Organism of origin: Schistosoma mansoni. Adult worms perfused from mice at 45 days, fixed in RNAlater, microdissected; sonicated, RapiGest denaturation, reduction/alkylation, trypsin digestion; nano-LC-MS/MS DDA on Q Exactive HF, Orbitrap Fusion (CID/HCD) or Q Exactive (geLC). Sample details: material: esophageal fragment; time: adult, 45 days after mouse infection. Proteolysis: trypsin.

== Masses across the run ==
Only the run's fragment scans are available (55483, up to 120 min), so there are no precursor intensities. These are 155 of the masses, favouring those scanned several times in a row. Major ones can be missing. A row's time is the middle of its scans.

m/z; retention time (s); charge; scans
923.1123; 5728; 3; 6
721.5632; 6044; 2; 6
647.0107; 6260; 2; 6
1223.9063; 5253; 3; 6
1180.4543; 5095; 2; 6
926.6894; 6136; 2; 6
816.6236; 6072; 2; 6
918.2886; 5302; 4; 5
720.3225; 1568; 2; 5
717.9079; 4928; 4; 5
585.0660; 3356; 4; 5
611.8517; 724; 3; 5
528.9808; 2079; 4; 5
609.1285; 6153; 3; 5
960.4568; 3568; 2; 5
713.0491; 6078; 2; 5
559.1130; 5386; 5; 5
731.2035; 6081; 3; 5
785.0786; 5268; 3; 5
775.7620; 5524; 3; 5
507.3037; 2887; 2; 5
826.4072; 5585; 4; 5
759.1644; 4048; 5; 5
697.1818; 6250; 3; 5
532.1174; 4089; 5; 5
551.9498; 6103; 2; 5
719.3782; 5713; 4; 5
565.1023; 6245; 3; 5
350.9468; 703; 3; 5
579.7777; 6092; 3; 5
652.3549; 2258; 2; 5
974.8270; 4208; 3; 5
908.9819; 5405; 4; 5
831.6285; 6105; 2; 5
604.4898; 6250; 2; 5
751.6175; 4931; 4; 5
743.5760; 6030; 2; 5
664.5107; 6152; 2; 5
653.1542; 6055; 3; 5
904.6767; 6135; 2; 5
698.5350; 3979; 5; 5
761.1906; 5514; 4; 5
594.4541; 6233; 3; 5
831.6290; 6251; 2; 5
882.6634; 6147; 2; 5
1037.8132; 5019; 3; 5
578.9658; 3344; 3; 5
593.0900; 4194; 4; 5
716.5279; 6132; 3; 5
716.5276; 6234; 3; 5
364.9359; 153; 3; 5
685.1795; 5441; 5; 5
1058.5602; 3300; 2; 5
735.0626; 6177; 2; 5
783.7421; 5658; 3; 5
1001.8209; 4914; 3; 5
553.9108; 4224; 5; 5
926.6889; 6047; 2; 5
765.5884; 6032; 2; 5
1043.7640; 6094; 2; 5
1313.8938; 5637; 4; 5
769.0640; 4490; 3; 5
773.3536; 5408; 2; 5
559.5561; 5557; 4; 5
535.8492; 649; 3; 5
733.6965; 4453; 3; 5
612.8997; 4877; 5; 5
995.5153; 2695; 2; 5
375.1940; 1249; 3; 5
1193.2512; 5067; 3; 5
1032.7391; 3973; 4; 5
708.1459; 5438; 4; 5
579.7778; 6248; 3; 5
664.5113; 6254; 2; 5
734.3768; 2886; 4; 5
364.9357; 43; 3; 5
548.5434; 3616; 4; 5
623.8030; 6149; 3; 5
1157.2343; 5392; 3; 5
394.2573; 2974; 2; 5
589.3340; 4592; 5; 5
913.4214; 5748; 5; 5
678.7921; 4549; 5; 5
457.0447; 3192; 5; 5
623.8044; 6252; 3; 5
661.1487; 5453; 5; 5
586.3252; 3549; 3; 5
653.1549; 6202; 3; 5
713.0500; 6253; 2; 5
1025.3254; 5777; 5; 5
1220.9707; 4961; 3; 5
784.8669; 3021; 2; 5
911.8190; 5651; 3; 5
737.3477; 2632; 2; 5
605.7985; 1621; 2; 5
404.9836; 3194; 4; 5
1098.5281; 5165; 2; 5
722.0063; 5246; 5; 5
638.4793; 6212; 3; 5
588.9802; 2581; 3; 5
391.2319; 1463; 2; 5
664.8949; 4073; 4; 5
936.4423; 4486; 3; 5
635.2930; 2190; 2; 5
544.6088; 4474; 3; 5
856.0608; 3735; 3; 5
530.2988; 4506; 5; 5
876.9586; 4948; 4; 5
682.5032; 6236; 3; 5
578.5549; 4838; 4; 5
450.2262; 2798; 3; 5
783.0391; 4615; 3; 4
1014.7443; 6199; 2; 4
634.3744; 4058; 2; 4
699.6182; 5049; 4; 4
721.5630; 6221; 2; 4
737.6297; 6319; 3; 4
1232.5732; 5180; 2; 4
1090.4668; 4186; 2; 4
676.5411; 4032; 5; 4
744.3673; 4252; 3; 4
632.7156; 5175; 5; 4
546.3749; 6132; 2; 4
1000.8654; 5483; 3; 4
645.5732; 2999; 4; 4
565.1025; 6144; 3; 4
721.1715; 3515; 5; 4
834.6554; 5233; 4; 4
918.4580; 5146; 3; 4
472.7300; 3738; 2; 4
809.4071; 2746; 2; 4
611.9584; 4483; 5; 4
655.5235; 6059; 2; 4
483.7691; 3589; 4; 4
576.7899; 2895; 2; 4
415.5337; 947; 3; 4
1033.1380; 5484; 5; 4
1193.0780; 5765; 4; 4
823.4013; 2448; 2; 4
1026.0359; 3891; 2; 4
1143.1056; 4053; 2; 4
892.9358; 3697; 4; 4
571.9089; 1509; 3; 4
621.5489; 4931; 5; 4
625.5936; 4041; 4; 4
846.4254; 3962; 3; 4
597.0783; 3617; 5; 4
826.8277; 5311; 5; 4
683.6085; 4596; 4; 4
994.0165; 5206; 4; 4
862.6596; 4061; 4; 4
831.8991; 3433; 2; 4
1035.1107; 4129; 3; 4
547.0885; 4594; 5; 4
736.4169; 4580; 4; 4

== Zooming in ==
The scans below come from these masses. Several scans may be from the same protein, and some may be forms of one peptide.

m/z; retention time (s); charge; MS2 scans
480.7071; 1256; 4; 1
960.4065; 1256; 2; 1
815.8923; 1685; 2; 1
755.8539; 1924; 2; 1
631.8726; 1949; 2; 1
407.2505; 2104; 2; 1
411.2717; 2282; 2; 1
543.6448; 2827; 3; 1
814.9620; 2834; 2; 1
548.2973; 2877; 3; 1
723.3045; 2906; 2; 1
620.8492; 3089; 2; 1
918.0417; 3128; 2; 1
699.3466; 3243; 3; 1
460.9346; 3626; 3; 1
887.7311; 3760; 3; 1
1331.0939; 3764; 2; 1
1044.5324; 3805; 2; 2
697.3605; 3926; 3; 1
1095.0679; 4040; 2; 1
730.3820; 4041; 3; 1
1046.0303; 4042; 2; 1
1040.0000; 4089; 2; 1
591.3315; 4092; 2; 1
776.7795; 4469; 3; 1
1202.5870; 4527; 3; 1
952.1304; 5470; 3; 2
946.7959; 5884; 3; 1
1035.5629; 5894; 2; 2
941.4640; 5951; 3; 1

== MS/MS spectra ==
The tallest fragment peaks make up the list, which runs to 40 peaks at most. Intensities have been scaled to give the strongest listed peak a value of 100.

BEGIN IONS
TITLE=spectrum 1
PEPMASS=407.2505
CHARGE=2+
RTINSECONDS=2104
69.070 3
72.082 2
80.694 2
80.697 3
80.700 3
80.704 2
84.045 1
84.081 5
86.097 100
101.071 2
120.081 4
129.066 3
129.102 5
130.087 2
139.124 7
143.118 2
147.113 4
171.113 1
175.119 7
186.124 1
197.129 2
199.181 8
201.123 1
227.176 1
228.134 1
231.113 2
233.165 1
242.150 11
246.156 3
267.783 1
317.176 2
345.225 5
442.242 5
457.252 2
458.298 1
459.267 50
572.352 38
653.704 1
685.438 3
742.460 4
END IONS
Possible peptides:
- AGLINVAR [confident, 99%]
Protein: T-complex protein 1 subunit alpha (TCP-1A, Q94757)
Assigned peaks:
| m/z | ion |
|---|---|
| 175.119 | y1 |
| 246.156 | y2 |
| 345.225 | y3 |
| 459.267 | y4 |
| 572.352 | y5 |
| 685.438 | y6 |
| 742.460 | y7 |
| 129.066 | b2 |
| 242.150 | b3 |
| 442.242 | y4-17 |
| 101.071 | a2 |
| 143.118 | internal GL-28 |
| 171.113 | internal GL |
| 199.181 | internal LI-28 |
| 227.176 | internal LI |
| 228.134 | internal IN |
| 72.082 | V immonium |
| 86.097 | L/I immonium |

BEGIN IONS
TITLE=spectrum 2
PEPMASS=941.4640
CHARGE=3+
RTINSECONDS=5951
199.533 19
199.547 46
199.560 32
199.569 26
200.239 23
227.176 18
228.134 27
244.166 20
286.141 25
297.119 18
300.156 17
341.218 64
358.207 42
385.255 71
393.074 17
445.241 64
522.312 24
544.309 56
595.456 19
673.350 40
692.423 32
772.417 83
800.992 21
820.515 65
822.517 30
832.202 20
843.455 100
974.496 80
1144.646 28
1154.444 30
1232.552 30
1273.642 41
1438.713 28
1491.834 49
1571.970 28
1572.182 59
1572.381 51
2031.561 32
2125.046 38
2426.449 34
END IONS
Possible peptides:
- LINLDADMFSQMAVDALMAVEVSGGPK [probable, 90%]
Protein: T-complex protein 1 subunit alpha (TCP-1A, Q94757)
Assigned peaks:
| m/z | ion |
|---|---|
| 244.166 | y2 |
| 358.207 | y4 |
| 445.241 | y5 |
| 544.309 | y6 |
| 673.350 | y7 |
| 772.417 | y8 |
| 843.455 | y9 |
| 974.496 | y10 |
| 1273.642 | y13 |
| 227.176 | b2 |
| 341.218 | b3 |
| 286.141 | internal AVD |
| 300.156 | internal LDA |
Likely also present: SQDDEIGDGTTGVVVLAGALLEQAEQLLDKGLHPIR (4+, m/z 940.25): y3 385.255, y4 522.312, y6 692.423, y7 820.515

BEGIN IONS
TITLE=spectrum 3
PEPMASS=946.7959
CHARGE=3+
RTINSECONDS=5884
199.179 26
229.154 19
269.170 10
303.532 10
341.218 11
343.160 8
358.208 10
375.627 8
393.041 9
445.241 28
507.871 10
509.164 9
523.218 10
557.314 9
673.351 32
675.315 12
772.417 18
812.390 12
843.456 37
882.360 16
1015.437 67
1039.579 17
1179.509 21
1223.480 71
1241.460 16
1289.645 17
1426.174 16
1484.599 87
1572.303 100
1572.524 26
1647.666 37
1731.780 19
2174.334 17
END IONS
Against scan 2, the neutral mass is about 16.00 Da heavier. The peaks in common include that scan's b3, y4, y5, y7, y8 and y9. Moved by the same mass: scan 2's y13 to 1289.645.
Possible peptides:
- LINLDADMFSQMAVDALM[Oxidation]AVEVSGGPK [probable, 85%]
- something else [unlikely, 15%]
Protein: T-complex protein 1 subunit alpha (TCP-1A, Q94757)
Assigned peaks:
| m/z | ion |
|---|---|
| 358.208 | y4 |
| 445.241 | y5 |
| 673.351 | y7 |
| 772.417 | y8 |
| 843.456 | y9 |
| 1289.645 | y13 |
| 341.218 | b3 |
| 1039.579 | y11-64 |
| 199.179 | a2 |
| 343.160 | internal NLD |

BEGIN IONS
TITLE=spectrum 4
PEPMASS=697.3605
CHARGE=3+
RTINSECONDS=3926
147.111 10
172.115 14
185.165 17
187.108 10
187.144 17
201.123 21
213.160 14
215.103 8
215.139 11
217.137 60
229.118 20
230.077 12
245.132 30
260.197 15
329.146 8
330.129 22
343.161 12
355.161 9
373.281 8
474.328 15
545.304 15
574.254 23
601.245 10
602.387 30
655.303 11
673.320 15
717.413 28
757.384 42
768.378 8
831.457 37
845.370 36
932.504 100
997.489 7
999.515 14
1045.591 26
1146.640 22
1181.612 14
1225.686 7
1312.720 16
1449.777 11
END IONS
Possible peptides:
- MLVDDVGDVTITNDGATILK [confident, 99%]
Protein: T-complex protein 1 subunit alpha (TCP-1A, Q94757)
Assigned peaks:
| m/z | ion |
|---|---|
| 147.111 | y1 |
| 260.197 | y2 |
| 373.281 | y3 |
| 187.144 | y3^2 |
| 474.328 | y4 |
| 602.387 | y6 |
| 717.413 | y7 |
| 831.457 | y8 |
| 932.504 | y9 |
| 1045.591 | y10 |
| 1146.640 | y11 |
| 245.132 | b2 |
| 574.254 | b5 |
| 673.320 | b6 |
| 845.370 | b8 |
| 217.137 | a2 |
| 185.165 | internal LV-28 |
| 187.108 | internal VD-28 |
| 201.123 | internal VT |
| 213.160 | internal LV |
| 215.103 | internal VD |
| 215.139 | internal TI |
| 230.077 | internal ND |
| 330.129 | internal VDD |
Likely also present: VELNDVLNVDNLHSLLNKPDIQER (4+, m/z 697.62): b2 229.118, y4 545.304, y6 757.384, y8 999.515, y10 1225.686, y11 1312.720, y12 1449.777

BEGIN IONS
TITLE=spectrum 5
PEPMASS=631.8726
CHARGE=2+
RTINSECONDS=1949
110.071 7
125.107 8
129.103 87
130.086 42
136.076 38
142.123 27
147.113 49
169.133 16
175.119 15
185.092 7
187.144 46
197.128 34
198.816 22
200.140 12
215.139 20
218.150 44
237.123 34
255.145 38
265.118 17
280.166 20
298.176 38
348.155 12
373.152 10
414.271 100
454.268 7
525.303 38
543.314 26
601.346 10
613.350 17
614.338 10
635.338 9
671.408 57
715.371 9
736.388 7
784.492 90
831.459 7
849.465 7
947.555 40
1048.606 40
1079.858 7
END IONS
Possible peptides:
- LTTYLKEPVAK [confident, 99%]
Protein: Protein quiver (G4VKC4)
Assigned peaks:
| m/z | ion |
|---|---|
| 147.113 | y1 |
| 218.150 | y2 |
| 414.271 | y4 |
| 543.314 | y5 |
| 671.408 | y6 |
| 784.492 | y7 |
| 947.555 | y8 |
| 1048.606 | y9 |
| 215.139 | b2 |
| 849.465 | b7 |
| 129.103 | y1-18 |
| 130.086 | y1-17 |
| 200.140 | y2-18 |
| 525.303 | y5-18 |
| 197.128 | b2-18 |
| 298.176 | b3-18 |
| 831.459 | b7-18 |
| 187.144 | a2 |
| 237.123 | internal TY-28 |
| 265.118 | internal TY |
| 454.268 | internal KEPV |
| 136.076 | Y immonium |

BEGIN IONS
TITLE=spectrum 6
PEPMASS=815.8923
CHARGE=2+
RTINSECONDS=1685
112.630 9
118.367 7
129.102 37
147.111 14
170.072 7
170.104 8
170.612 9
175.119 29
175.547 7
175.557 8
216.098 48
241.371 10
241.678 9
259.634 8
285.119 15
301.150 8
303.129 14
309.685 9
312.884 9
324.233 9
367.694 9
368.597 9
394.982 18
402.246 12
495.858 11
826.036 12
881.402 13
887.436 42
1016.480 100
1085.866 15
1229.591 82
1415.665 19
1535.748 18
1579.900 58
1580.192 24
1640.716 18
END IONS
Possible peptides:
- SQSVNVENNQELNR [confident, 99%]
Protein: Putative golgin IMH1 (A0A5K4ECR3)
Assigned peaks:
| m/z | ion |
|---|---|
| 175.119 | y1 |
| 402.246 | y3 |
| 887.436 | y7 |
| 1016.480 | y8 |
| 1229.591 | y10 |
| 1415.665 | y12 |
| 216.098 | b2 |
| 303.129 | b3 |
| 285.119 | b3-18 |
| 301.150 | internal SVN |

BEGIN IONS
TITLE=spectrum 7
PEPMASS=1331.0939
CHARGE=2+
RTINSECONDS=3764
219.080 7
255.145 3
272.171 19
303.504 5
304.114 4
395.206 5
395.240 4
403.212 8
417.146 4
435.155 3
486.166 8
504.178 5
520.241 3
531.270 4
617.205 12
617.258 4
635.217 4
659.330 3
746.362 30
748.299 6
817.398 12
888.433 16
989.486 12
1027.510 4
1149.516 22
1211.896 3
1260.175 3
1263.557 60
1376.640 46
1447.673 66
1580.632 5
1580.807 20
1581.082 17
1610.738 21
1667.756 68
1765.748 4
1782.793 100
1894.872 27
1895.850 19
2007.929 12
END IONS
Possible peptides:
- SMSESMLIDGYALNC[Carbamidomethyl]TAASQQMPR [confident, 99%]
Protein: T-complex protein 1 subunit alpha (TCP-1A, Q94757)
Assigned peaks:
| m/z | ion |
|---|---|
| 272.171 | y2 |
| 403.212 | y3 |
| 531.270 | y4 |
| 659.330 | y5 |
| 746.362 | y6 |
| 817.398 | y7 |
| 888.433 | y8 |
| 989.486 | y9 |
| 1149.516 | y10 |
| 1263.557 | y11 |
| 1376.640 | y12 |
| 1447.673 | y13 |
| 1610.738 | y14 |
| 1667.756 | y15 |
| 1782.793 | y16 |
| 219.080 | b2 |
| 435.155 | b4 |
| 255.145 | y2-17 |
| 1765.748 | y16-17 |
| 417.146 | b4-18 |
| 504.178 | b5-18 |
| 635.217 | b6-18 |
| 748.299 | b7-18 |
| 304.114 | internal SES |

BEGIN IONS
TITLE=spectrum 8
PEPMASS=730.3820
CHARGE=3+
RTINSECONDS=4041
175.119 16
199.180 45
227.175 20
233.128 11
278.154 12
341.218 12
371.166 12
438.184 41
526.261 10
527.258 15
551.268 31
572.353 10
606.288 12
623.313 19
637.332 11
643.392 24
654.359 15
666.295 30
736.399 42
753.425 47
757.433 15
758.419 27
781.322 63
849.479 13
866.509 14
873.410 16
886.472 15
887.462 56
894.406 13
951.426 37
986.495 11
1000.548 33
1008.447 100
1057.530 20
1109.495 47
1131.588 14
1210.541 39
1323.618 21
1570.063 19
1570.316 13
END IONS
Possible peptides:
- ILNAGANVILTTGGIDDLC[Carbamidomethyl]MK [confident, 99%]
Protein: T-complex protein 1 subunit alpha (TCP-1A, Q94757)
Assigned peaks:
| m/z | ion |
|---|---|
| 278.154 | y2 |
| 438.184 | y3 |
| 551.268 | y4 |
| 666.295 | y5 |
| 781.322 | y6 |
| 894.406 | y7 |
| 951.426 | y8 |
| 1008.447 | y9 |
| 1109.495 | y10 |
| 1210.541 | y11 |
| 1323.618 | y12 |
| 227.175 | b2 |
| 341.218 | b3 |
| 654.359 | b7 |
| 753.425 | b8 |
| 866.509 | b9 |
| 637.332 | b7-17 |
| 736.399 | b8-17 |
| 849.479 | b9-17 |
| 199.180 | a2 |

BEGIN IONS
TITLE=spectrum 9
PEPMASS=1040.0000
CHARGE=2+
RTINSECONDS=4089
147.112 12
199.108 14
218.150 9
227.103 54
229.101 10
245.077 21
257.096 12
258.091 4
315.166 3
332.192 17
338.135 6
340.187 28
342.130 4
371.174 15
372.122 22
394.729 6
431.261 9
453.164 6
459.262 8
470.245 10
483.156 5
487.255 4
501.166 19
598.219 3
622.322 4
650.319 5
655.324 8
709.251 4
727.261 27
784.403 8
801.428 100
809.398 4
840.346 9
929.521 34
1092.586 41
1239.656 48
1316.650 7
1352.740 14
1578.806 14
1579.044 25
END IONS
Possible peptides:
- C[Pyro-carbamidomethyl]LDEPELFYKPC[Carbamidomethyl]IVNAK [likely, 75%]
- something else [unlikely, 25%]
Protein: Protein quiver (G4VKC4), if the peptide is right
Assigned peaks:
| m/z | ion |
|---|---|
| 147.112 | y1 |
| 218.150 | y2 |
| 332.192 | y3 |
| 431.261 | y4 |
| 801.428 | y7 |
| 929.521 | y8 |
| 1092.586 | y9 |
| 1239.656 | y10 |
| 1352.740 | y11 |
| 257.096 | b2 |
| 372.122 | b3 |
| 501.166 | b4 |
| 598.219 | b5 |
| 727.261 | b6 |
| 840.346 | b7 |
| 315.166 | y3-17 |
| 784.403 | y7-17 |
| 483.156 | b4-18 |
| 709.251 | b6-18 |
| 229.101 | a2 |
| 199.108 | internal EP-28 |
| 227.103 | internal EP |
| 245.077 | internal DE |
| 258.091 | internal PC[Carbamidomethyl] |
| 340.187 | internal PEL |
| 342.130 | internal DEP |
| 371.174 | internal PC[Carbamidomethyl]I |
| 470.245 | internal PC[Carbamidomethyl]IV |
| 487.255 | internal PELF |
| 650.319 | internal PELFY |
| 655.324 | internal PC[Carbamidomethyl]IVNA |

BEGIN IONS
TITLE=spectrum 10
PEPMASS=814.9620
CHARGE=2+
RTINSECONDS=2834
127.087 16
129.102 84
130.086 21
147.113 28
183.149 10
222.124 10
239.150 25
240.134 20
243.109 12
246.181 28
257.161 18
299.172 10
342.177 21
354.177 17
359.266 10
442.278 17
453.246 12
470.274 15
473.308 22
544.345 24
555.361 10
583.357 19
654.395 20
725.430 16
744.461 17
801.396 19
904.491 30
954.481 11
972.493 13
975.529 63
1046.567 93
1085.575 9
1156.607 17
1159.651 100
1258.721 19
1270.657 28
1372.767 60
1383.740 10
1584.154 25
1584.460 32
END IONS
Possible peptides:
- KQNVLAAC[Carbamidomethyl]SIANIVK [confident, 99%]
Protein: a variant or close relative of T-complex protein 1 subunit alpha (TCP-1A, Q94757)
Assigned peaks:
| m/z | ion |
|---|---|
| 147.113 | y1 |
| 246.181 | y2 |
| 359.266 | y3 |
| 473.308 | y4 |
| 544.345 | y5 |
| 744.461 | y7 |
| 904.491 | y8 |
| 975.529 | y9 |
| 1046.567 | y10 |
| 1159.651 | y11 |
| 1258.721 | y12 |
| 1372.767 | y13 |
| 257.161 | b2 |
| 470.274 | b4 |
| 583.357 | b5 |
| 654.395 | b6 |
| 725.430 | b7 |
| 972.493 | b9 |
| 1085.575 | b10 |
| 1156.607 | b11 |
| 1270.657 | b12 |
| 1383.740 | b13 |
| 129.102 | y1-18 |
| 130.086 | y1-17 |
| 239.150 | b2-18 |
| 240.134 | b2-17 |
| 354.177 | b3-17 |
| 453.246 | b4-17 |
| 954.481 | b9-18 |
| 442.278 | a4 |
| 555.361 | a5 |
| 243.109 | internal QN |
| 299.172 | internal IAN |
| 342.177 | internal QNV |

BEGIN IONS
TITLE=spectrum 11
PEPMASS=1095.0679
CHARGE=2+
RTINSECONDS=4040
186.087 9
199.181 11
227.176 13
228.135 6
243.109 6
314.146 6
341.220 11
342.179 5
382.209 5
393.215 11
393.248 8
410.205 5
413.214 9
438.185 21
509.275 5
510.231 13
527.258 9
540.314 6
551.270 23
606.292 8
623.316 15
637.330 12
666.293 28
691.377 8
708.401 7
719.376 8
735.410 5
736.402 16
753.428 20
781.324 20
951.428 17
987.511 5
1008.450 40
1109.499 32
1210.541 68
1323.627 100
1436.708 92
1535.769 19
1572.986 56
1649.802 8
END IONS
Same neutral mass as scan 8, in a different charge state and at about the same time. The peaks in common include that scan's y4, y5, y6, y8, y9, y10, y11 and y12.
Possible peptides:
- ILNAGANVILTTGGIDDLC[Carbamidomethyl]MK [confident, 99%]
Protein: T-complex protein 1 subunit alpha (TCP-1A, Q94757)
Assigned peaks:
| m/z | ion |
|---|---|
| 438.185 | y3 |
| 551.270 | y4 |
| 666.293 | y5 |
| 781.324 | y6 |
| 951.428 | y8 |
| 1008.450 | y9 |
| 1109.499 | y10 |
| 1210.541 | y11 |
| 1323.627 | y12 |
| 1436.708 | y13 |
| 1535.769 | y14 |
| 1649.802 | y15 |
| 227.176 | b2 |
| 341.220 | b3 |
| 540.314 | b6 |
| 753.428 | b8 |
| 637.330 | b7-17 |
| 735.410 | b8-18 |
| 736.402 | b8-17 |
| 199.181 | a2 |
| 186.087 | internal NA |
| 228.135 | internal LN |
| 243.109 | internal NAG |
| 314.146 | internal NAGA |
| 342.179 | internal GANV |

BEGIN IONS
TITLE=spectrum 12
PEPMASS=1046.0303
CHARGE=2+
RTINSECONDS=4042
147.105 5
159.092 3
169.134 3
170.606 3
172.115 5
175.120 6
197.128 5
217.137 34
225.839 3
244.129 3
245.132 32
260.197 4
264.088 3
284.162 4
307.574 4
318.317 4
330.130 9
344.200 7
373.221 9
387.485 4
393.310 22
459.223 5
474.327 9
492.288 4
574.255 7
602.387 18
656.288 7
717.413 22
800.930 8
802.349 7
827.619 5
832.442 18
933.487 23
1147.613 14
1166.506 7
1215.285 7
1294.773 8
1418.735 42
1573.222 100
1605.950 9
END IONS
Relative to scan 4, the neutral mass is about 0.99 Da heavier. The peaks in common include scan 4's b2, b5, y2, y4, y6 and y7. Moved by the same mass: scan 4's y8 to 832.442, y9 to 933.487, y11 to 1147.613.
Possible peptides:
- MLVDDVGDVTITN[Deamidated]DGATILK [confident, 99%]
Protein: T-complex protein 1 subunit alpha (TCP-1A, Q94757)
Assigned peaks:
| m/z | ion |
|---|---|
| 260.197 | y2 |
| 474.327 | y4 |
| 602.387 | y6 |
| 717.413 | y7 |
| 832.442 | y8 |
| 933.487 | y9 |
| 1147.613 | y11 |
| 1418.735 | y14 |
| 245.132 | b2 |
| 344.200 | b3 |
| 459.223 | b4 |
| 574.255 | b5 |
| 217.137 | a2 |
| 330.130 | internal VDD |

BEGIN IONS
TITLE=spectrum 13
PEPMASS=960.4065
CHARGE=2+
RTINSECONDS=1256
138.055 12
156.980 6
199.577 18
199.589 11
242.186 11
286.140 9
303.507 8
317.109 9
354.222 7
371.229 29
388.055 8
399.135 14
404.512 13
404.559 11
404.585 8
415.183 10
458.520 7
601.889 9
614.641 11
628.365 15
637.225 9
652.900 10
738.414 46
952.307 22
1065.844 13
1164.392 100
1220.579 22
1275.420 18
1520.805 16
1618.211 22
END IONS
Possible peptides:
- LKEEKQPDHDGDEC[Carbamidomethyl]GY [probable, 90%]
Protein: T-complex protein 1 subunit alpha (TCP-1A, Q94757)
Assigned peaks:
| m/z | ion |
|---|---|
| 399.135 | y3 |
| 952.307 | y8 |
| 1164.392 | y10 |
| 242.186 | b2 |
| 371.229 | b3 |
| 628.365 | b5 |
| 1220.579 | b10 |
| 1275.420 | y11-17 |
| 738.414 | b6-18 |
| 637.225 | internal PDHDGD |

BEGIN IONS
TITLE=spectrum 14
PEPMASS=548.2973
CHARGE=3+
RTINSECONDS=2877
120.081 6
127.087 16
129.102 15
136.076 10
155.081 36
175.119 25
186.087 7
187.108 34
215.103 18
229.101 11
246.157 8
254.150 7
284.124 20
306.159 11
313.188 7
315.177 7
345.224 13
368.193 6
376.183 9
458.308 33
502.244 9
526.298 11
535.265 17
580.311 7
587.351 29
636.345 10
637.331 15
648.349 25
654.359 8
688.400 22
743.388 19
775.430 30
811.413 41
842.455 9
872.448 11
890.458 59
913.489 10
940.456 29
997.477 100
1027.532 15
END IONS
Possible peptides:
- QLAVNAGVDSTELVAR [confident, 99%]
Protein: T-complex protein 1 subunit alpha (TCP-1A, Q94757)
Assigned peaks:
| m/z | ion |
|---|---|
| 175.119 | y1 |
| 246.157 | y2 |
| 345.224 | y3 |
| 458.308 | y4 |
| 587.351 | y5 |
| 688.400 | y6 |
| 775.430 | y7 |
| 890.458 | y8 |
| 313.188 | b3 |
| 526.298 | b5 |
| 654.359 | b7 |
| 872.448 | y8-18 |
| 580.311 | b6-17 |
| 636.345 | b7-18 |
| 637.331 | b7-17 |

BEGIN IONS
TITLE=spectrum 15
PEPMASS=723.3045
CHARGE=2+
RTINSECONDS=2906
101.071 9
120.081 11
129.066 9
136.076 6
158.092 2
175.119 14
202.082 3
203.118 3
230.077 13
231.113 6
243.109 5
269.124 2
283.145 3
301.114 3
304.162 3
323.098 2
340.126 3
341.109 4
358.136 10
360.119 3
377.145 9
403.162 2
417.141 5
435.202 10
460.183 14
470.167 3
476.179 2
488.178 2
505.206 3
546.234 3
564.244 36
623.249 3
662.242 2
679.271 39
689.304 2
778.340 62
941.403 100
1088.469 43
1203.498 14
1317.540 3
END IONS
Possible peptides:
- GANDFYVDEMER [confident, 99%]
Protein: T-complex protein 1 subunit alpha (TCP-1A, Q94757)
Assigned peaks:
| m/z | ion |
|---|---|
| 175.119 | y1 |
| 304.162 | y2 |
| 435.202 | y3 |
| 564.244 | y4 |
| 679.271 | y5 |
| 778.340 | y6 |
| 941.403 | y7 |
| 1088.469 | y8 |
| 1203.498 | y9 |
| 1317.540 | y10 |
| 129.066 | b2 |
| 243.109 | b3 |
| 358.136 | b4 |
| 505.206 | b5 |
| 158.092 | y1-17 |
| 546.234 | y4-18 |
| 662.242 | y5-17 |
| 340.126 | b4-18 |
| 341.109 | b4-17 |
| 488.178 | b5-17 |
| 101.071 | a2 |
| 202.082 | internal ND-28 |
| 230.077 | internal ND |
| 301.114 | internal AND |
| 377.145 | internal NDF |
| 120.081 | F immonium |
| 136.076 | Y immonium |

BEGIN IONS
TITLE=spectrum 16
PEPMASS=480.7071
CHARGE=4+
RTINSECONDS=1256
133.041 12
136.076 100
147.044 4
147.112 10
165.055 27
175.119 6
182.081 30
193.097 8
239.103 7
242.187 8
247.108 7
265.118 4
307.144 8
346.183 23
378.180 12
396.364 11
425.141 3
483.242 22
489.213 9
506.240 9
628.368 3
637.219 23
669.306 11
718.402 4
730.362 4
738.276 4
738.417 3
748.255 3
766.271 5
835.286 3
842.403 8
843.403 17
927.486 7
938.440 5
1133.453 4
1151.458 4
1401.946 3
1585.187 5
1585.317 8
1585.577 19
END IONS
Possible peptides:
- LKEEKQPDHDGDEC[Carbamidomethyl]GY [probable, 90%]
Protein: T-complex protein 1 subunit alpha (TCP-1A, Q94757)
Assigned peaks:
| m/z | ion |
|---|---|
| 182.081 | y1 |
| 239.103 | y2 |
| 242.187 | b2 |
| 628.368 | b5 |
| 483.242 | b4-17 |
| 738.417 | b6-18 |
| 425.141 | internal DHDG |
| 637.219 | internal PDHDGD |
| 133.041 | C(cam) immonium |
| 136.076 | Y immonium |

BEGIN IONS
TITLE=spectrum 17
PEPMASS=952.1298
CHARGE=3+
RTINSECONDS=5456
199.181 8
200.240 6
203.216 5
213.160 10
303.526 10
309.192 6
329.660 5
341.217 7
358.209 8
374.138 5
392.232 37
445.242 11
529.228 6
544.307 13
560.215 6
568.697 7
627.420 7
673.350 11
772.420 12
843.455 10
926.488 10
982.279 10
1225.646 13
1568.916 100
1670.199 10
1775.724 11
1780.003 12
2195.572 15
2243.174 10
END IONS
Possible peptides:
- LINLDADM[Oxidation]FSQMAVDALM[Oxidation]AVEVSGGPK [unlikely, 35%]
- LINLDADMFSQM[Oxidation]AVDALM[Oxidation]AVEVSGGPK [unlikely, 35%]
- LINLDADM[Oxidation]FSQM[Oxidation]AVDALMAVEVSGGPK [unlikely, 20%]
Too few site-determining ions to place the modification firmly.
Protein: T-complex protein 1 subunit alpha (TCP-1A, Q94757)
Assigned peaks for the leading candidate:
| m/z | ion |
|---|---|
| 358.209 | y4 |
| 445.242 | y5 |
| 544.307 | y6 |
| 673.350 | y7 |
| 772.420 | y8 |
| 843.455 | y9 |
| 341.217 | b3 |
| 926.488 | y10-64 |
| 1225.646 | y13-64 |
| 199.181 | a2 |

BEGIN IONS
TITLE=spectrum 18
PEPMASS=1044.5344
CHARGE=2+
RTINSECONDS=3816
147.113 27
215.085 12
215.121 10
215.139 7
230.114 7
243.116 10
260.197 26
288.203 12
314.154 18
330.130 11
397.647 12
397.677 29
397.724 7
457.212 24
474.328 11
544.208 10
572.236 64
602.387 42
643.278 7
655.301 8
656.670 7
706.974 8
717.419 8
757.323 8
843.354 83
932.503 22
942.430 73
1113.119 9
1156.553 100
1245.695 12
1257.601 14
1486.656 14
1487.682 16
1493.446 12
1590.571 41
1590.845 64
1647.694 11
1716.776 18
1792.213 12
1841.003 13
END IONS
Relative to scan 4, the neutral mass is about 2.01 Da lighter. The peaks in common include that scan's y1, y2, y4, y6, y7 and y9. Moved by the same mass: scan 4's b5 to 572.236, b8 to 843.354.
Possible peptides:
- M[Oxidation]LVD[Dehydrated]DVGDVTITNDGATILK [likely, 65%]
- M[Oxidation]LVDD[Dehydrated]VGDVTITNDGATILK [unlikely, 10%]
- something else [unlikely, 25%]
Too few site-determining ions to place the modification firmly.
Protein: T-complex protein 1 subunit alpha (TCP-1A, Q94757), if the peptide is right
Assigned peaks for the leading candidate:
| m/z | ion |
|---|---|
| 147.113 | y1 |
| 260.197 | y2 |
| 474.328 | y4 |
| 602.387 | y6 |
| 717.419 | y7 |
| 932.503 | y9 |
| 1245.695 | y12 |
| 457.212 | b4 |
| 572.236 | b5 |
| 843.354 | b8 |
| 942.430 | b9 |
| 1156.553 | b11 |
| 1257.601 | b12 |
| 1486.656 | b14 |
| 243.116 | b2-18 |
| 215.139 | internal TI |
| 230.114 | internal GAT |

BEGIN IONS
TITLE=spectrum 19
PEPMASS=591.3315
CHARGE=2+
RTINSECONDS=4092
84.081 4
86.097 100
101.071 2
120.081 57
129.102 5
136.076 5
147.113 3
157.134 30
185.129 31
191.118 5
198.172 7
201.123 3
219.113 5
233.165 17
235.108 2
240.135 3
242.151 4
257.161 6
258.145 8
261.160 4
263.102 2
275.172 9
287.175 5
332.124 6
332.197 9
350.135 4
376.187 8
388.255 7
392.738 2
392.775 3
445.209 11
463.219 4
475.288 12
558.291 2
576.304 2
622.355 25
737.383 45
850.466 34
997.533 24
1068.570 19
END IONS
Possible peptides:
- IAFLDFSLQK [confident, 99%]
Protein: T-complex protein 1 subunit alpha (TCP-1A, Q94757)
Assigned peaks:
| m/z | ion |
|---|---|
| 147.113 | y1 |
| 275.172 | y2 |
| 388.255 | y3 |
| 475.288 | y4 |
| 622.355 | y5 |
| 737.383 | y6 |
| 850.466 | y7 |
| 997.533 | y8 |
| 1068.570 | y9 |
| 185.129 | b2 |
| 332.197 | b3 |
| 129.102 | y1-18 |
| 257.161 | y2-18 |
| 258.145 | y2-17 |
| 157.134 | a2 |
| 191.118 | internal AF-28 |
| 201.123 | internal SL |
| 219.113 | internal AF |
| 233.165 | internal FL-28 |
| 235.108 | internal FS |
| 242.151 | internal LQ |
| 261.160 | internal FL |
| 263.102 | internal DF |
| 332.124 | internal DFS-18 |
| 350.135 | internal DFS |
| 376.187 | internal FLD |
| 463.219 | internal LDFS |
| 84.081 | K-17 immonium |
| 86.097 | L/I immonium |
| 101.071 | Q immonium |
| 120.081 | F immonium |

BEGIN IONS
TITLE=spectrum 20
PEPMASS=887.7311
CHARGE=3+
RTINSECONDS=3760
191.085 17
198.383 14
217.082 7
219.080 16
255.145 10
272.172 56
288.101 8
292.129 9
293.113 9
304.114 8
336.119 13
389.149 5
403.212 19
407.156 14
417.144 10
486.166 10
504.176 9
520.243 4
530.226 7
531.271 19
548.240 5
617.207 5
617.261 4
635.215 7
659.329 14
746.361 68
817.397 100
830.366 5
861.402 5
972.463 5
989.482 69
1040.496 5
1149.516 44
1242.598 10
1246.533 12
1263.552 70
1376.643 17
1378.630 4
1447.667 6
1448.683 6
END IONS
Same neutral mass as scan 7, in a different charge state and at about the same time. The peaks in common include that scan's y5, y6, y7, y9, y10, y11, y12 and y13.
Possible peptides:
- SMSESMLIDGYALNC[Carbamidomethyl]TAASQQMPR [confident, 99%]
Protein: T-complex protein 1 subunit alpha (TCP-1A, Q94757)
Assigned peaks:
| m/z | ion |
|---|---|
| 272.172 | y2 |
| 403.212 | y3 |
| 531.271 | y4 |
| 659.329 | y5 |
| 746.361 | y6 |
| 817.397 | y7 |
| 989.482 | y9 |
| 1149.516 | y10 |
| 1263.552 | y11 |
| 1376.643 | y12 |
| 1447.667 | y13 |
| 219.080 | b2 |
| 255.145 | y2-17 |
| 972.463 | y9-17 |
| 1246.533 | y11-17 |
| 288.101 | b3-18 |
| 417.144 | b4-18 |
| 504.176 | b5-18 |
| 635.215 | b6-18 |
| 191.085 | a2 |
| 217.082 | internal SE |
| 292.129 | internal GYA |
| 304.114 | internal SES |
| 336.119 | internal DGY |
| 407.156 | internal DGYA |

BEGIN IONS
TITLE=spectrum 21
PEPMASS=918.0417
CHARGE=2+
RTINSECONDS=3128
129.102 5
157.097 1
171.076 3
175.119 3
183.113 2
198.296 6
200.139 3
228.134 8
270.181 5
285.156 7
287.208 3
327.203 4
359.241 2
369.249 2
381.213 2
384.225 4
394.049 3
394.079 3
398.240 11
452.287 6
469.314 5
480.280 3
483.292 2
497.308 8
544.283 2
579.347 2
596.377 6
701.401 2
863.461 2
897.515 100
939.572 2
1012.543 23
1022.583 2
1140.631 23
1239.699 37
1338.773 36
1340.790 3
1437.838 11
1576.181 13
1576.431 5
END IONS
Possible peptides:
- LGVQVVVKDPAQLEAIR [confident, 99%]
Protein: T-complex protein 1 subunit alpha (TCP-1A, Q94757)
Assigned peaks:
| m/z | ion |
|---|---|
| 175.119 | y1 |
| 359.241 | y3 |
| 897.515 | y8 |
| 1012.543 | y9 |
| 1140.631 | y10 |
| 1239.699 | y11 |
| 1338.773 | y12 |
| 1437.838 | y13 |
| 270.181 | b3 |
| 398.240 | b4 |
| 497.308 | b5 |
| 596.377 | b6 |
| 381.213 | b4-17 |
| 480.280 | b5-17 |
| 579.347 | b6-17 |
| 469.314 | a5 |
| 129.102 | internal GV-28 |
| 157.097 | internal GV |
| 200.139 | internal VQ-28 |
| 228.134 | internal VQ |
| 285.156 | internal GVQ |
| 327.203 | internal VQV |
| 384.225 | internal GVQV |

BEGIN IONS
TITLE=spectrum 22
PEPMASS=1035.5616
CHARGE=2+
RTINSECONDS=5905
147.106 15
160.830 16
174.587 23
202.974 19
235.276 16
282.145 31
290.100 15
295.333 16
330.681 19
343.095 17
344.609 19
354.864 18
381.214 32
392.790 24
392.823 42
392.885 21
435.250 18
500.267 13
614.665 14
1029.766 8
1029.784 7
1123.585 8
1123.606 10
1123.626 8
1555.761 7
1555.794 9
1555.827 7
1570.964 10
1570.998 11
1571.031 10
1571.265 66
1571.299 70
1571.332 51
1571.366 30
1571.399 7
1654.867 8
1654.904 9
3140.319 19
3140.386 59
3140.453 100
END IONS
Possible peptides: none found

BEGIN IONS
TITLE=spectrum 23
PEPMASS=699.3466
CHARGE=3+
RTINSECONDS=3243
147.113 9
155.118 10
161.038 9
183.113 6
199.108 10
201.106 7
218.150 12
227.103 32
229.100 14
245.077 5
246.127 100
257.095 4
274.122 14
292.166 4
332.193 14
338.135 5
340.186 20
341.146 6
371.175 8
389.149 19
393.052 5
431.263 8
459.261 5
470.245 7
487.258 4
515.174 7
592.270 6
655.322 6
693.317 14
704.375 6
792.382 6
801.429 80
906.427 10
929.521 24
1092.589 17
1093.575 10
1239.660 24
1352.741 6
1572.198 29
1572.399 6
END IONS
Possible peptides:
- C[Carbamidomethyl]LDEPELFYKPC[Carbamidomethyl]IVNAK [confident, 99%]
Protein: Protein quiver (G4VKC4)
Assigned peaks:
| m/z | ion |
|---|---|
| 147.113 | y1 |
| 218.150 | y2 |
| 332.193 | y3 |
| 431.263 | y4 |
| 704.375 | y6 |
| 801.429 | y7 |
| 929.521 | y8 |
| 1092.589 | y9 |
| 1239.660 | y10 |
| 1352.741 | y11 |
| 274.122 | b2 |
| 389.149 | b3 |
| 246.127 | a2 |
| 199.108 | internal EP-28 |
| 227.103 | internal EP |
| 245.077 | internal DE |
| 292.166 | internal YK |
| 340.186 | internal PEL |
| 371.175 | internal PC[Carbamidomethyl]I |
| 470.245 | internal PC[Carbamidomethyl]IV |
| 487.258 | internal PELF |
| 655.322 | internal PC[Carbamidomethyl]IVNA |
Likely also present: FDAQGFAPQDINVTSSENR (3+, m/z 699.33): y5 592.270, y6 693.317, y7 792.382, y8 906.427

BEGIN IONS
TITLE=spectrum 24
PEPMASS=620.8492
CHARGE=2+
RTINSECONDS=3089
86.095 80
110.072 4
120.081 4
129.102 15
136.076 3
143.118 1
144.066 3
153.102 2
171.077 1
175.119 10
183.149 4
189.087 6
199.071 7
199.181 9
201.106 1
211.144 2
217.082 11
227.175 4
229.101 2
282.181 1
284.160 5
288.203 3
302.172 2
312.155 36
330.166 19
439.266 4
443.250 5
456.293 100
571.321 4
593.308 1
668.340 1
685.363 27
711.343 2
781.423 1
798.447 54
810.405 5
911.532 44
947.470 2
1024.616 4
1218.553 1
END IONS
Possible peptides:
- DTIIINDPALR [confident, 99%]
Protein: Uncharacterized protein (G4M005)
Assigned peaks:
| m/z | ion |
|---|---|
| 175.119 | y1 |
| 288.203 | y2 |
| 456.293 | y4 |
| 571.321 | y5 |
| 685.363 | y6 |
| 798.447 | y7 |
| 911.532 | y8 |
| 1024.616 | y9 |
| 217.082 | b2 |
| 330.166 | b3 |
| 443.250 | b4 |
| 439.266 | y4-17 |
| 668.340 | y6-17 |
| 781.423 | y7-17 |
| 199.071 | b2-18 |
| 312.155 | b3-18 |
| 189.087 | a2 |
| 302.172 | a3 |
| 199.181 | internal II-28 |
| 227.175 | internal II |
| 282.181 | internal PAL |
| 86.095 | L/I immonium |

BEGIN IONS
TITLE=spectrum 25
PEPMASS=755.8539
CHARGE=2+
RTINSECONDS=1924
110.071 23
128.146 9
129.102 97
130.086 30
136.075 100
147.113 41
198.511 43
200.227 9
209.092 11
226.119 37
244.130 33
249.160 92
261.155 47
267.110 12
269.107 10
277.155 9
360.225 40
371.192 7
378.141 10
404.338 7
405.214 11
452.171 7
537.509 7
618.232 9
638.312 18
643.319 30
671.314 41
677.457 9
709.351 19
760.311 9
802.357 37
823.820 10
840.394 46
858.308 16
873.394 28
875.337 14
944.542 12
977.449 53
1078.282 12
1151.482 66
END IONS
Possible peptides:
- YIQEHMAYDVNK [confident, 99%]
Protein: T-complex protein 1 subunit alpha (TCP-1A, Q94757)
Assigned peaks:
| m/z | ion |
|---|---|
| 147.113 | y1 |
| 261.155 | y2 |
| 360.225 | y3 |
| 638.312 | y5 |
| 709.351 | y6 |
| 840.394 | y7 |
| 977.449 | y8 |
| 277.155 | b2 |
| 405.214 | b3 |
| 671.314 | b5 |
| 802.357 | b6 |
| 873.394 | b7 |
| 1151.482 | b9 |
| 129.102 | y1-18 |
| 130.086 | y1-17 |
| 244.130 | y2-17 |
| 249.160 | a2 |
| 643.319 | a5 |
| 267.110 | internal EH |
| 269.107 | internal HM |
| 371.192 | internal IQE |
| 110.071 | H immonium |
| 136.075 | Y immonium |

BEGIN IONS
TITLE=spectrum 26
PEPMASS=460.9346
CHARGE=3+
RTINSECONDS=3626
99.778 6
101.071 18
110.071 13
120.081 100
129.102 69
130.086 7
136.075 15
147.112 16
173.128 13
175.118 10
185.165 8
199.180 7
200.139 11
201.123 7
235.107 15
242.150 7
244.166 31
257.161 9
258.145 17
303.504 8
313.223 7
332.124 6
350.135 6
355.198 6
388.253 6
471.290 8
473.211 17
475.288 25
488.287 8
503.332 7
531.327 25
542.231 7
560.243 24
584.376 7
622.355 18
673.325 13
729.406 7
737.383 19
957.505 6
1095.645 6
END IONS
Against scan 19, this peptide measures about 199.13 Da heavier. Shared peaks include that scan's y1, y3, y4, y5 and y6. Shifted by that mass: scan 19's b3 to 531.327 (b5 here).
Possible peptides:
- AKIAFLDFSLQK [confident, 99%]
Protein: T-complex protein 1 subunit alpha (TCP-1A, Q94757)
Assigned peaks:
| m/z | ion |
|---|---|
| 147.112 | y1 |
| 388.253 | y3 |
| 475.288 | y4 |
| 622.355 | y5 |
| 737.383 | y6 |
| 200.139 | b2 |
| 313.223 | b3 |
| 531.327 | b5 |
| 129.102 | y1-18 |
| 130.086 | y1-17 |
| 258.145 | y2-17 |
| 257.161 | b5-18^2 |
| 503.332 | a5 |
| 173.128 | internal SL-28 |
| 201.123 | internal SL |
| 235.107 | internal FS |
| 242.150 | internal LQ |
| 332.124 | internal DFS-18 |
| 350.135 | internal DFS |
| 101.071 | Q immonium |
| 120.081 | F immonium |
Likely also present: SRNDSIIVDLFHGQLK (4+, m/z 461.25): b4 473.211, b5 560.243, b6 673.325, y6 729.406

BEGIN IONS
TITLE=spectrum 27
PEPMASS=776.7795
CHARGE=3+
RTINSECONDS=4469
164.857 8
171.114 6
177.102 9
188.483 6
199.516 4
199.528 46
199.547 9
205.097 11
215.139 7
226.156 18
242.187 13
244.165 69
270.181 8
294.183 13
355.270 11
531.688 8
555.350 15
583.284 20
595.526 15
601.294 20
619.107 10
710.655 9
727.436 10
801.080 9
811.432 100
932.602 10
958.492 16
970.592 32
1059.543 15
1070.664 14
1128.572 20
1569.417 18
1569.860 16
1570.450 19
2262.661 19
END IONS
Possible peptides:
- [Acetyl]-SRDISPLFTSLVSSIKPTIPK [probable, 90%]
Protein: t-SNARE coiled-coil homology domain-containing protein (A0A5K4F088)
Assigned peaks:
| m/z | ion |
|---|---|
| 244.165 | y2 |
| 555.350 | y5 |
| 970.592 | y9 |
| 601.294 | b5 |
| 811.432 | b7 |
| 958.492 | b8 |
| 1059.543 | b9 |
| 226.156 | y2-18 |
| 583.284 | b5-18 |
| 1128.572 | b10-18 |
| 215.139 | internal TI |
| 242.187 | internal IK |

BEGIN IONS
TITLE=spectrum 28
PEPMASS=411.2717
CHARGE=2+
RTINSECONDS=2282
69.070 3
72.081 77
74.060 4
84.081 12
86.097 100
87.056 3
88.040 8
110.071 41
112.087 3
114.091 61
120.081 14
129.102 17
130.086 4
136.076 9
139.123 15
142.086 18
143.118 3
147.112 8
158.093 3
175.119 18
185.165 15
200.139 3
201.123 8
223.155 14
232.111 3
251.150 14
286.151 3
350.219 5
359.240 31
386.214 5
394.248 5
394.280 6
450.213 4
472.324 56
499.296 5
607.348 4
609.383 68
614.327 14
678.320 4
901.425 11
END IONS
Possible peptides:
- IVHALIR [likely, 80%]
- something else [unlikely, 20%]
Protein: Nucleolar pre-ribosomal-associated protein 1 (A0A3Q0KQS6), if the peptide is right
Assigned peaks:
| m/z | ion |
|---|---|
| 175.119 | y1 |
| 472.324 | y4 |
| 609.383 | y5 |
| 350.219 | b3 |
| 158.093 | y1-17 |
| 185.165 | a2 |
| 72.081 | V immonium |
| 86.097 | L/I immonium |
| 110.071 | H immonium |
| 112.087 | R-17 immonium |

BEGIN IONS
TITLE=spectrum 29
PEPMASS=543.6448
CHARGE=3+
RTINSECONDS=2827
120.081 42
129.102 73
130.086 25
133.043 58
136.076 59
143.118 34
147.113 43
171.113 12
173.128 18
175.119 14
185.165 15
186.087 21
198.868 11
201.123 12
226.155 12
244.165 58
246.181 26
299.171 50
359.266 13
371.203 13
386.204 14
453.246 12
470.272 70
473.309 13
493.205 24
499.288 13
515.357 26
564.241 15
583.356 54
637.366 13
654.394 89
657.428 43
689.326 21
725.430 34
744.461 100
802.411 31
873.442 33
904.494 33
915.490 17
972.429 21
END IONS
The same neutral mass as scan 10, in a different charge state and at about the same time. Recurring here: scan 10's b6, b7, y1, y2, y3, y4, y7 and y8.
Possible peptides:
- KQNVLAAC[Carbamidomethyl]SIANIVK [confident, 99%]
Protein: a variant or close relative of T-complex protein 1 subunit alpha (TCP-1A, Q94757)
Assigned peaks:
| m/z | ion |
|---|---|
| 147.113 | y1 |
| 246.181 | y2 |
| 359.266 | y3 |
| 473.309 | y4 |
| 657.428 | y6 |
| 744.461 | y7 |
| 904.494 | y8 |
| 371.203 | b3 |
| 470.272 | b4 |
| 583.356 | b5 |
| 654.394 | b6 |
| 725.430 | b7 |
| 129.102 | y1-18 |
| 130.086 | y1-17 |
| 120.081 | b2-18^2 |
| 453.246 | b4-17 |
| 637.366 | b6-17 |
| 173.128 | internal SI-28 |
| 186.087 | internal AN |
| 201.123 | internal SI |
| 299.171 | internal IAN |
| 386.204 | internal SIAN |
| 133.043 | C(cam) immonium |

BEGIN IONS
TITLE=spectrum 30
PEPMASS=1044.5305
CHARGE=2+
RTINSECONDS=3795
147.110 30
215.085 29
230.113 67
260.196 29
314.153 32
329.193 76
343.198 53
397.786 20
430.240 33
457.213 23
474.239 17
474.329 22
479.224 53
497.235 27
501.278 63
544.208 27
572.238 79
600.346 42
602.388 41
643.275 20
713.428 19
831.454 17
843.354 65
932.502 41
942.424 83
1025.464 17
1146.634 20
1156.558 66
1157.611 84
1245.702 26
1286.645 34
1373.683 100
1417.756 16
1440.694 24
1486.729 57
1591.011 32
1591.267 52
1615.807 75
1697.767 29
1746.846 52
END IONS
Relative to scan 4, the neutral mass is about 2.01 Da lighter. Recurring here: scan 4's y1, y2, y4, y6, y8, y9 and y11. Shifted by that mass: that scan's b5 to 572.238, b8 to 843.354.
Possible peptides:
- M[Oxidation]LVD[Dehydrated]DVGDVTITNDGATILK [possible, 60%]
- M[Oxidation]LVDD[Dehydrated]VGDVTITNDGATILK [unlikely, 15%]
- something else [unlikely, 25%]
Too few site-determining ions to place the modification firmly.
Protein: T-complex protein 1 subunit alpha (TCP-1A, Q94757), if the peptide is right
Assigned peaks for the leading candidate:
| m/z | ion |
|---|---|
| 147.110 | y1 |
| 260.196 | y2 |
| 474.329 | y4 |
| 602.388 | y6 |
| 831.454 | y8 |
| 932.502 | y9 |
| 1146.634 | y11 |
| 1245.702 | y12 |
| 1417.756 | y14 |
| 457.213 | b4 |
| 572.238 | b5 |
| 843.354 | b8 |
| 942.424 | b9 |
| 1156.558 | b11 |
| 1025.464 | b10-18 |
| 1697.767 | b17-18 |
| 230.113 | internal GAT |
| 343.198 | internal GATI |

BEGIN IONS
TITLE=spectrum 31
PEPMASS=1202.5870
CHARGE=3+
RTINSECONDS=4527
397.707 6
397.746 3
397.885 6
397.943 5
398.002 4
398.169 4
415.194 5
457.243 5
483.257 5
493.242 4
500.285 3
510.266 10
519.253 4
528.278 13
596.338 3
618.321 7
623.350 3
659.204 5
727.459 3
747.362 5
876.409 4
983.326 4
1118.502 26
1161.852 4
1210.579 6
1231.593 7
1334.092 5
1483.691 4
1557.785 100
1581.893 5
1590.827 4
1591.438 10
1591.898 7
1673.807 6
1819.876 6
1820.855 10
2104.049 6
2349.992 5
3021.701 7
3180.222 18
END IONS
Possible peptides:
- ATGGQLIVSLADMEGDEVFDPTKLGNAEEVSQER [probable, 90%]
Protein: T-complex protein 1 subunit alpha (TCP-1A, Q94757)
Assigned peaks:
| m/z | ion |
|---|---|
| 519.253 | y4 |
| 618.321 | y5 |
| 747.362 | y6 |
| 876.409 | y7 |
| 1118.502 | y10 |
| 1231.593 | y11 |
| 1557.785 | y14 |
| 1819.876 | y16 |
| 415.194 | b5 |
| 528.278 | b6 |
| 398.169 | b5-17 |
| 510.266 | b6-18 |
| 623.350 | b7-18 |
| 500.285 | a6 |

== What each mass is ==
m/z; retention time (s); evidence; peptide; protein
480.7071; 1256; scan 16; LKEEKQPDHDGDEC[Carbamidomethyl]GY; TCP-1A
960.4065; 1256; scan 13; LKEEKQPDHDGDEC[Carbamidomethyl]GY; TCP-1A
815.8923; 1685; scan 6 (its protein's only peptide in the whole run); SQSVNVENNQELNR; Putative golgin IMH1 (A0A5K4ECR3) (rests on one peptide)
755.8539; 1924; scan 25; YIQEHMAYDVNK; TCP-1A
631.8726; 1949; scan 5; LTTYLKEPVAK; Protein quiver (G4VKC4)
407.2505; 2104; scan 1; AGLINVAR; TCP-1A
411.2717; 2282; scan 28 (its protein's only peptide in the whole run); IVHALIR (uncertain); Nucleolar pre-ribosomal-associated protein 1 (A0A3Q0KQS6), if the peptide is right (rests on one peptide)
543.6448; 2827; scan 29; KQNVLAAC[Carbamidomethyl]SIANIVK; a variant or close relative of TCP-1A
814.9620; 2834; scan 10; KQNVLAAC[Carbamidomethyl]SIANIVK; a variant or close relative of TCP-1A
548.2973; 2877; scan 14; QLAVNAGVDSTELVAR; TCP-1A
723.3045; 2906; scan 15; GANDFYVDEMER; TCP-1A
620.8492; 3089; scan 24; DTIIINDPALR; Uncharacterized protein (G4M005)
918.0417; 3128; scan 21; LGVQVVVKDPAQLEAIR; TCP-1A
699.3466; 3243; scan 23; C[Carbamidomethyl]LDEPELFYKPC[Carbamidomethyl]IVNAK; Protein quiver (G4VKC4)
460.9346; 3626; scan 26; AKIAFLDFSLQK; TCP-1A
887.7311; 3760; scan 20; SMSESMLIDGYALNC[Carbamidomethyl]TAASQQMPR; TCP-1A
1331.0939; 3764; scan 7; SMSESMLIDGYALNC[Carbamidomethyl]TAASQQMPR; TCP-1A
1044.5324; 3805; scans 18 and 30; M[Oxidation]LVD[Dehydrated]DVGDVTITNDGATILK (uncertain); TCP-1A, if the peptide is right
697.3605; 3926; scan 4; MLVDDVGDVTITNDGATILK; TCP-1A
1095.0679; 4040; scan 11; ILNAGANVILTTGGIDDLC[Carbamidomethyl]MK; TCP-1A
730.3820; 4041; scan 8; ILNAGANVILTTGGIDDLC[Carbamidomethyl]MK; TCP-1A
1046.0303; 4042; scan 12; MLVDDVGDVTITN[Deamidated]DGATILK; TCP-1A
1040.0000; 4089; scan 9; C[Pyro-carbamidomethyl]LDEPELFYKPC[Carbamidomethyl]IVNAK (uncertain); Protein quiver (G4VKC4), if the peptide is right
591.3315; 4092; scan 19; IAFLDFSLQK; TCP-1A
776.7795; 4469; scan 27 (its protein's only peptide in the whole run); [Acetyl]-SRDISPLFTSLVSSIKPTIPK; t-SNARE coiled-coil homology domain-containing protein (A0A5K4F088) (rests on one peptide)
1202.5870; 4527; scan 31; ATGGQLIVSLADMEGDEVFDPTKLGNAEEVSQER; TCP-1A
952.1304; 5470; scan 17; LINLDADM[Oxidation]FSQMAVDALM[Oxidation]AVEVSGGPK (site uncertain); TCP-1A
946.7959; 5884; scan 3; LINLDADMFSQMAVDALM[Oxidation]AVEVSGGPK; TCP-1A
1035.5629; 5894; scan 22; not assigned; -
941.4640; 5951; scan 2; LINLDADMFSQMAVDALMAVEVSGGPK; TCP-1A

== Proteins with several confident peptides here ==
- Scans 1, 2, 3, 4, 7, 8, 10, 11, 12, 13, 14, 15, 16, 17, 19, 20, 21, 25, 26, 29 and 31: 14 peptides of T-complex protein 1 subunit alpha (TCP-1A, Q94757) or of its close relatives. Scans 18 and 30 may belong here too.
- Scans 5 and 23: 2 peptides of Protein quiver (G4VKC4). These scans cover residues 65-81 and 90-100 of its 177 residues. Scan 9 may belong here too.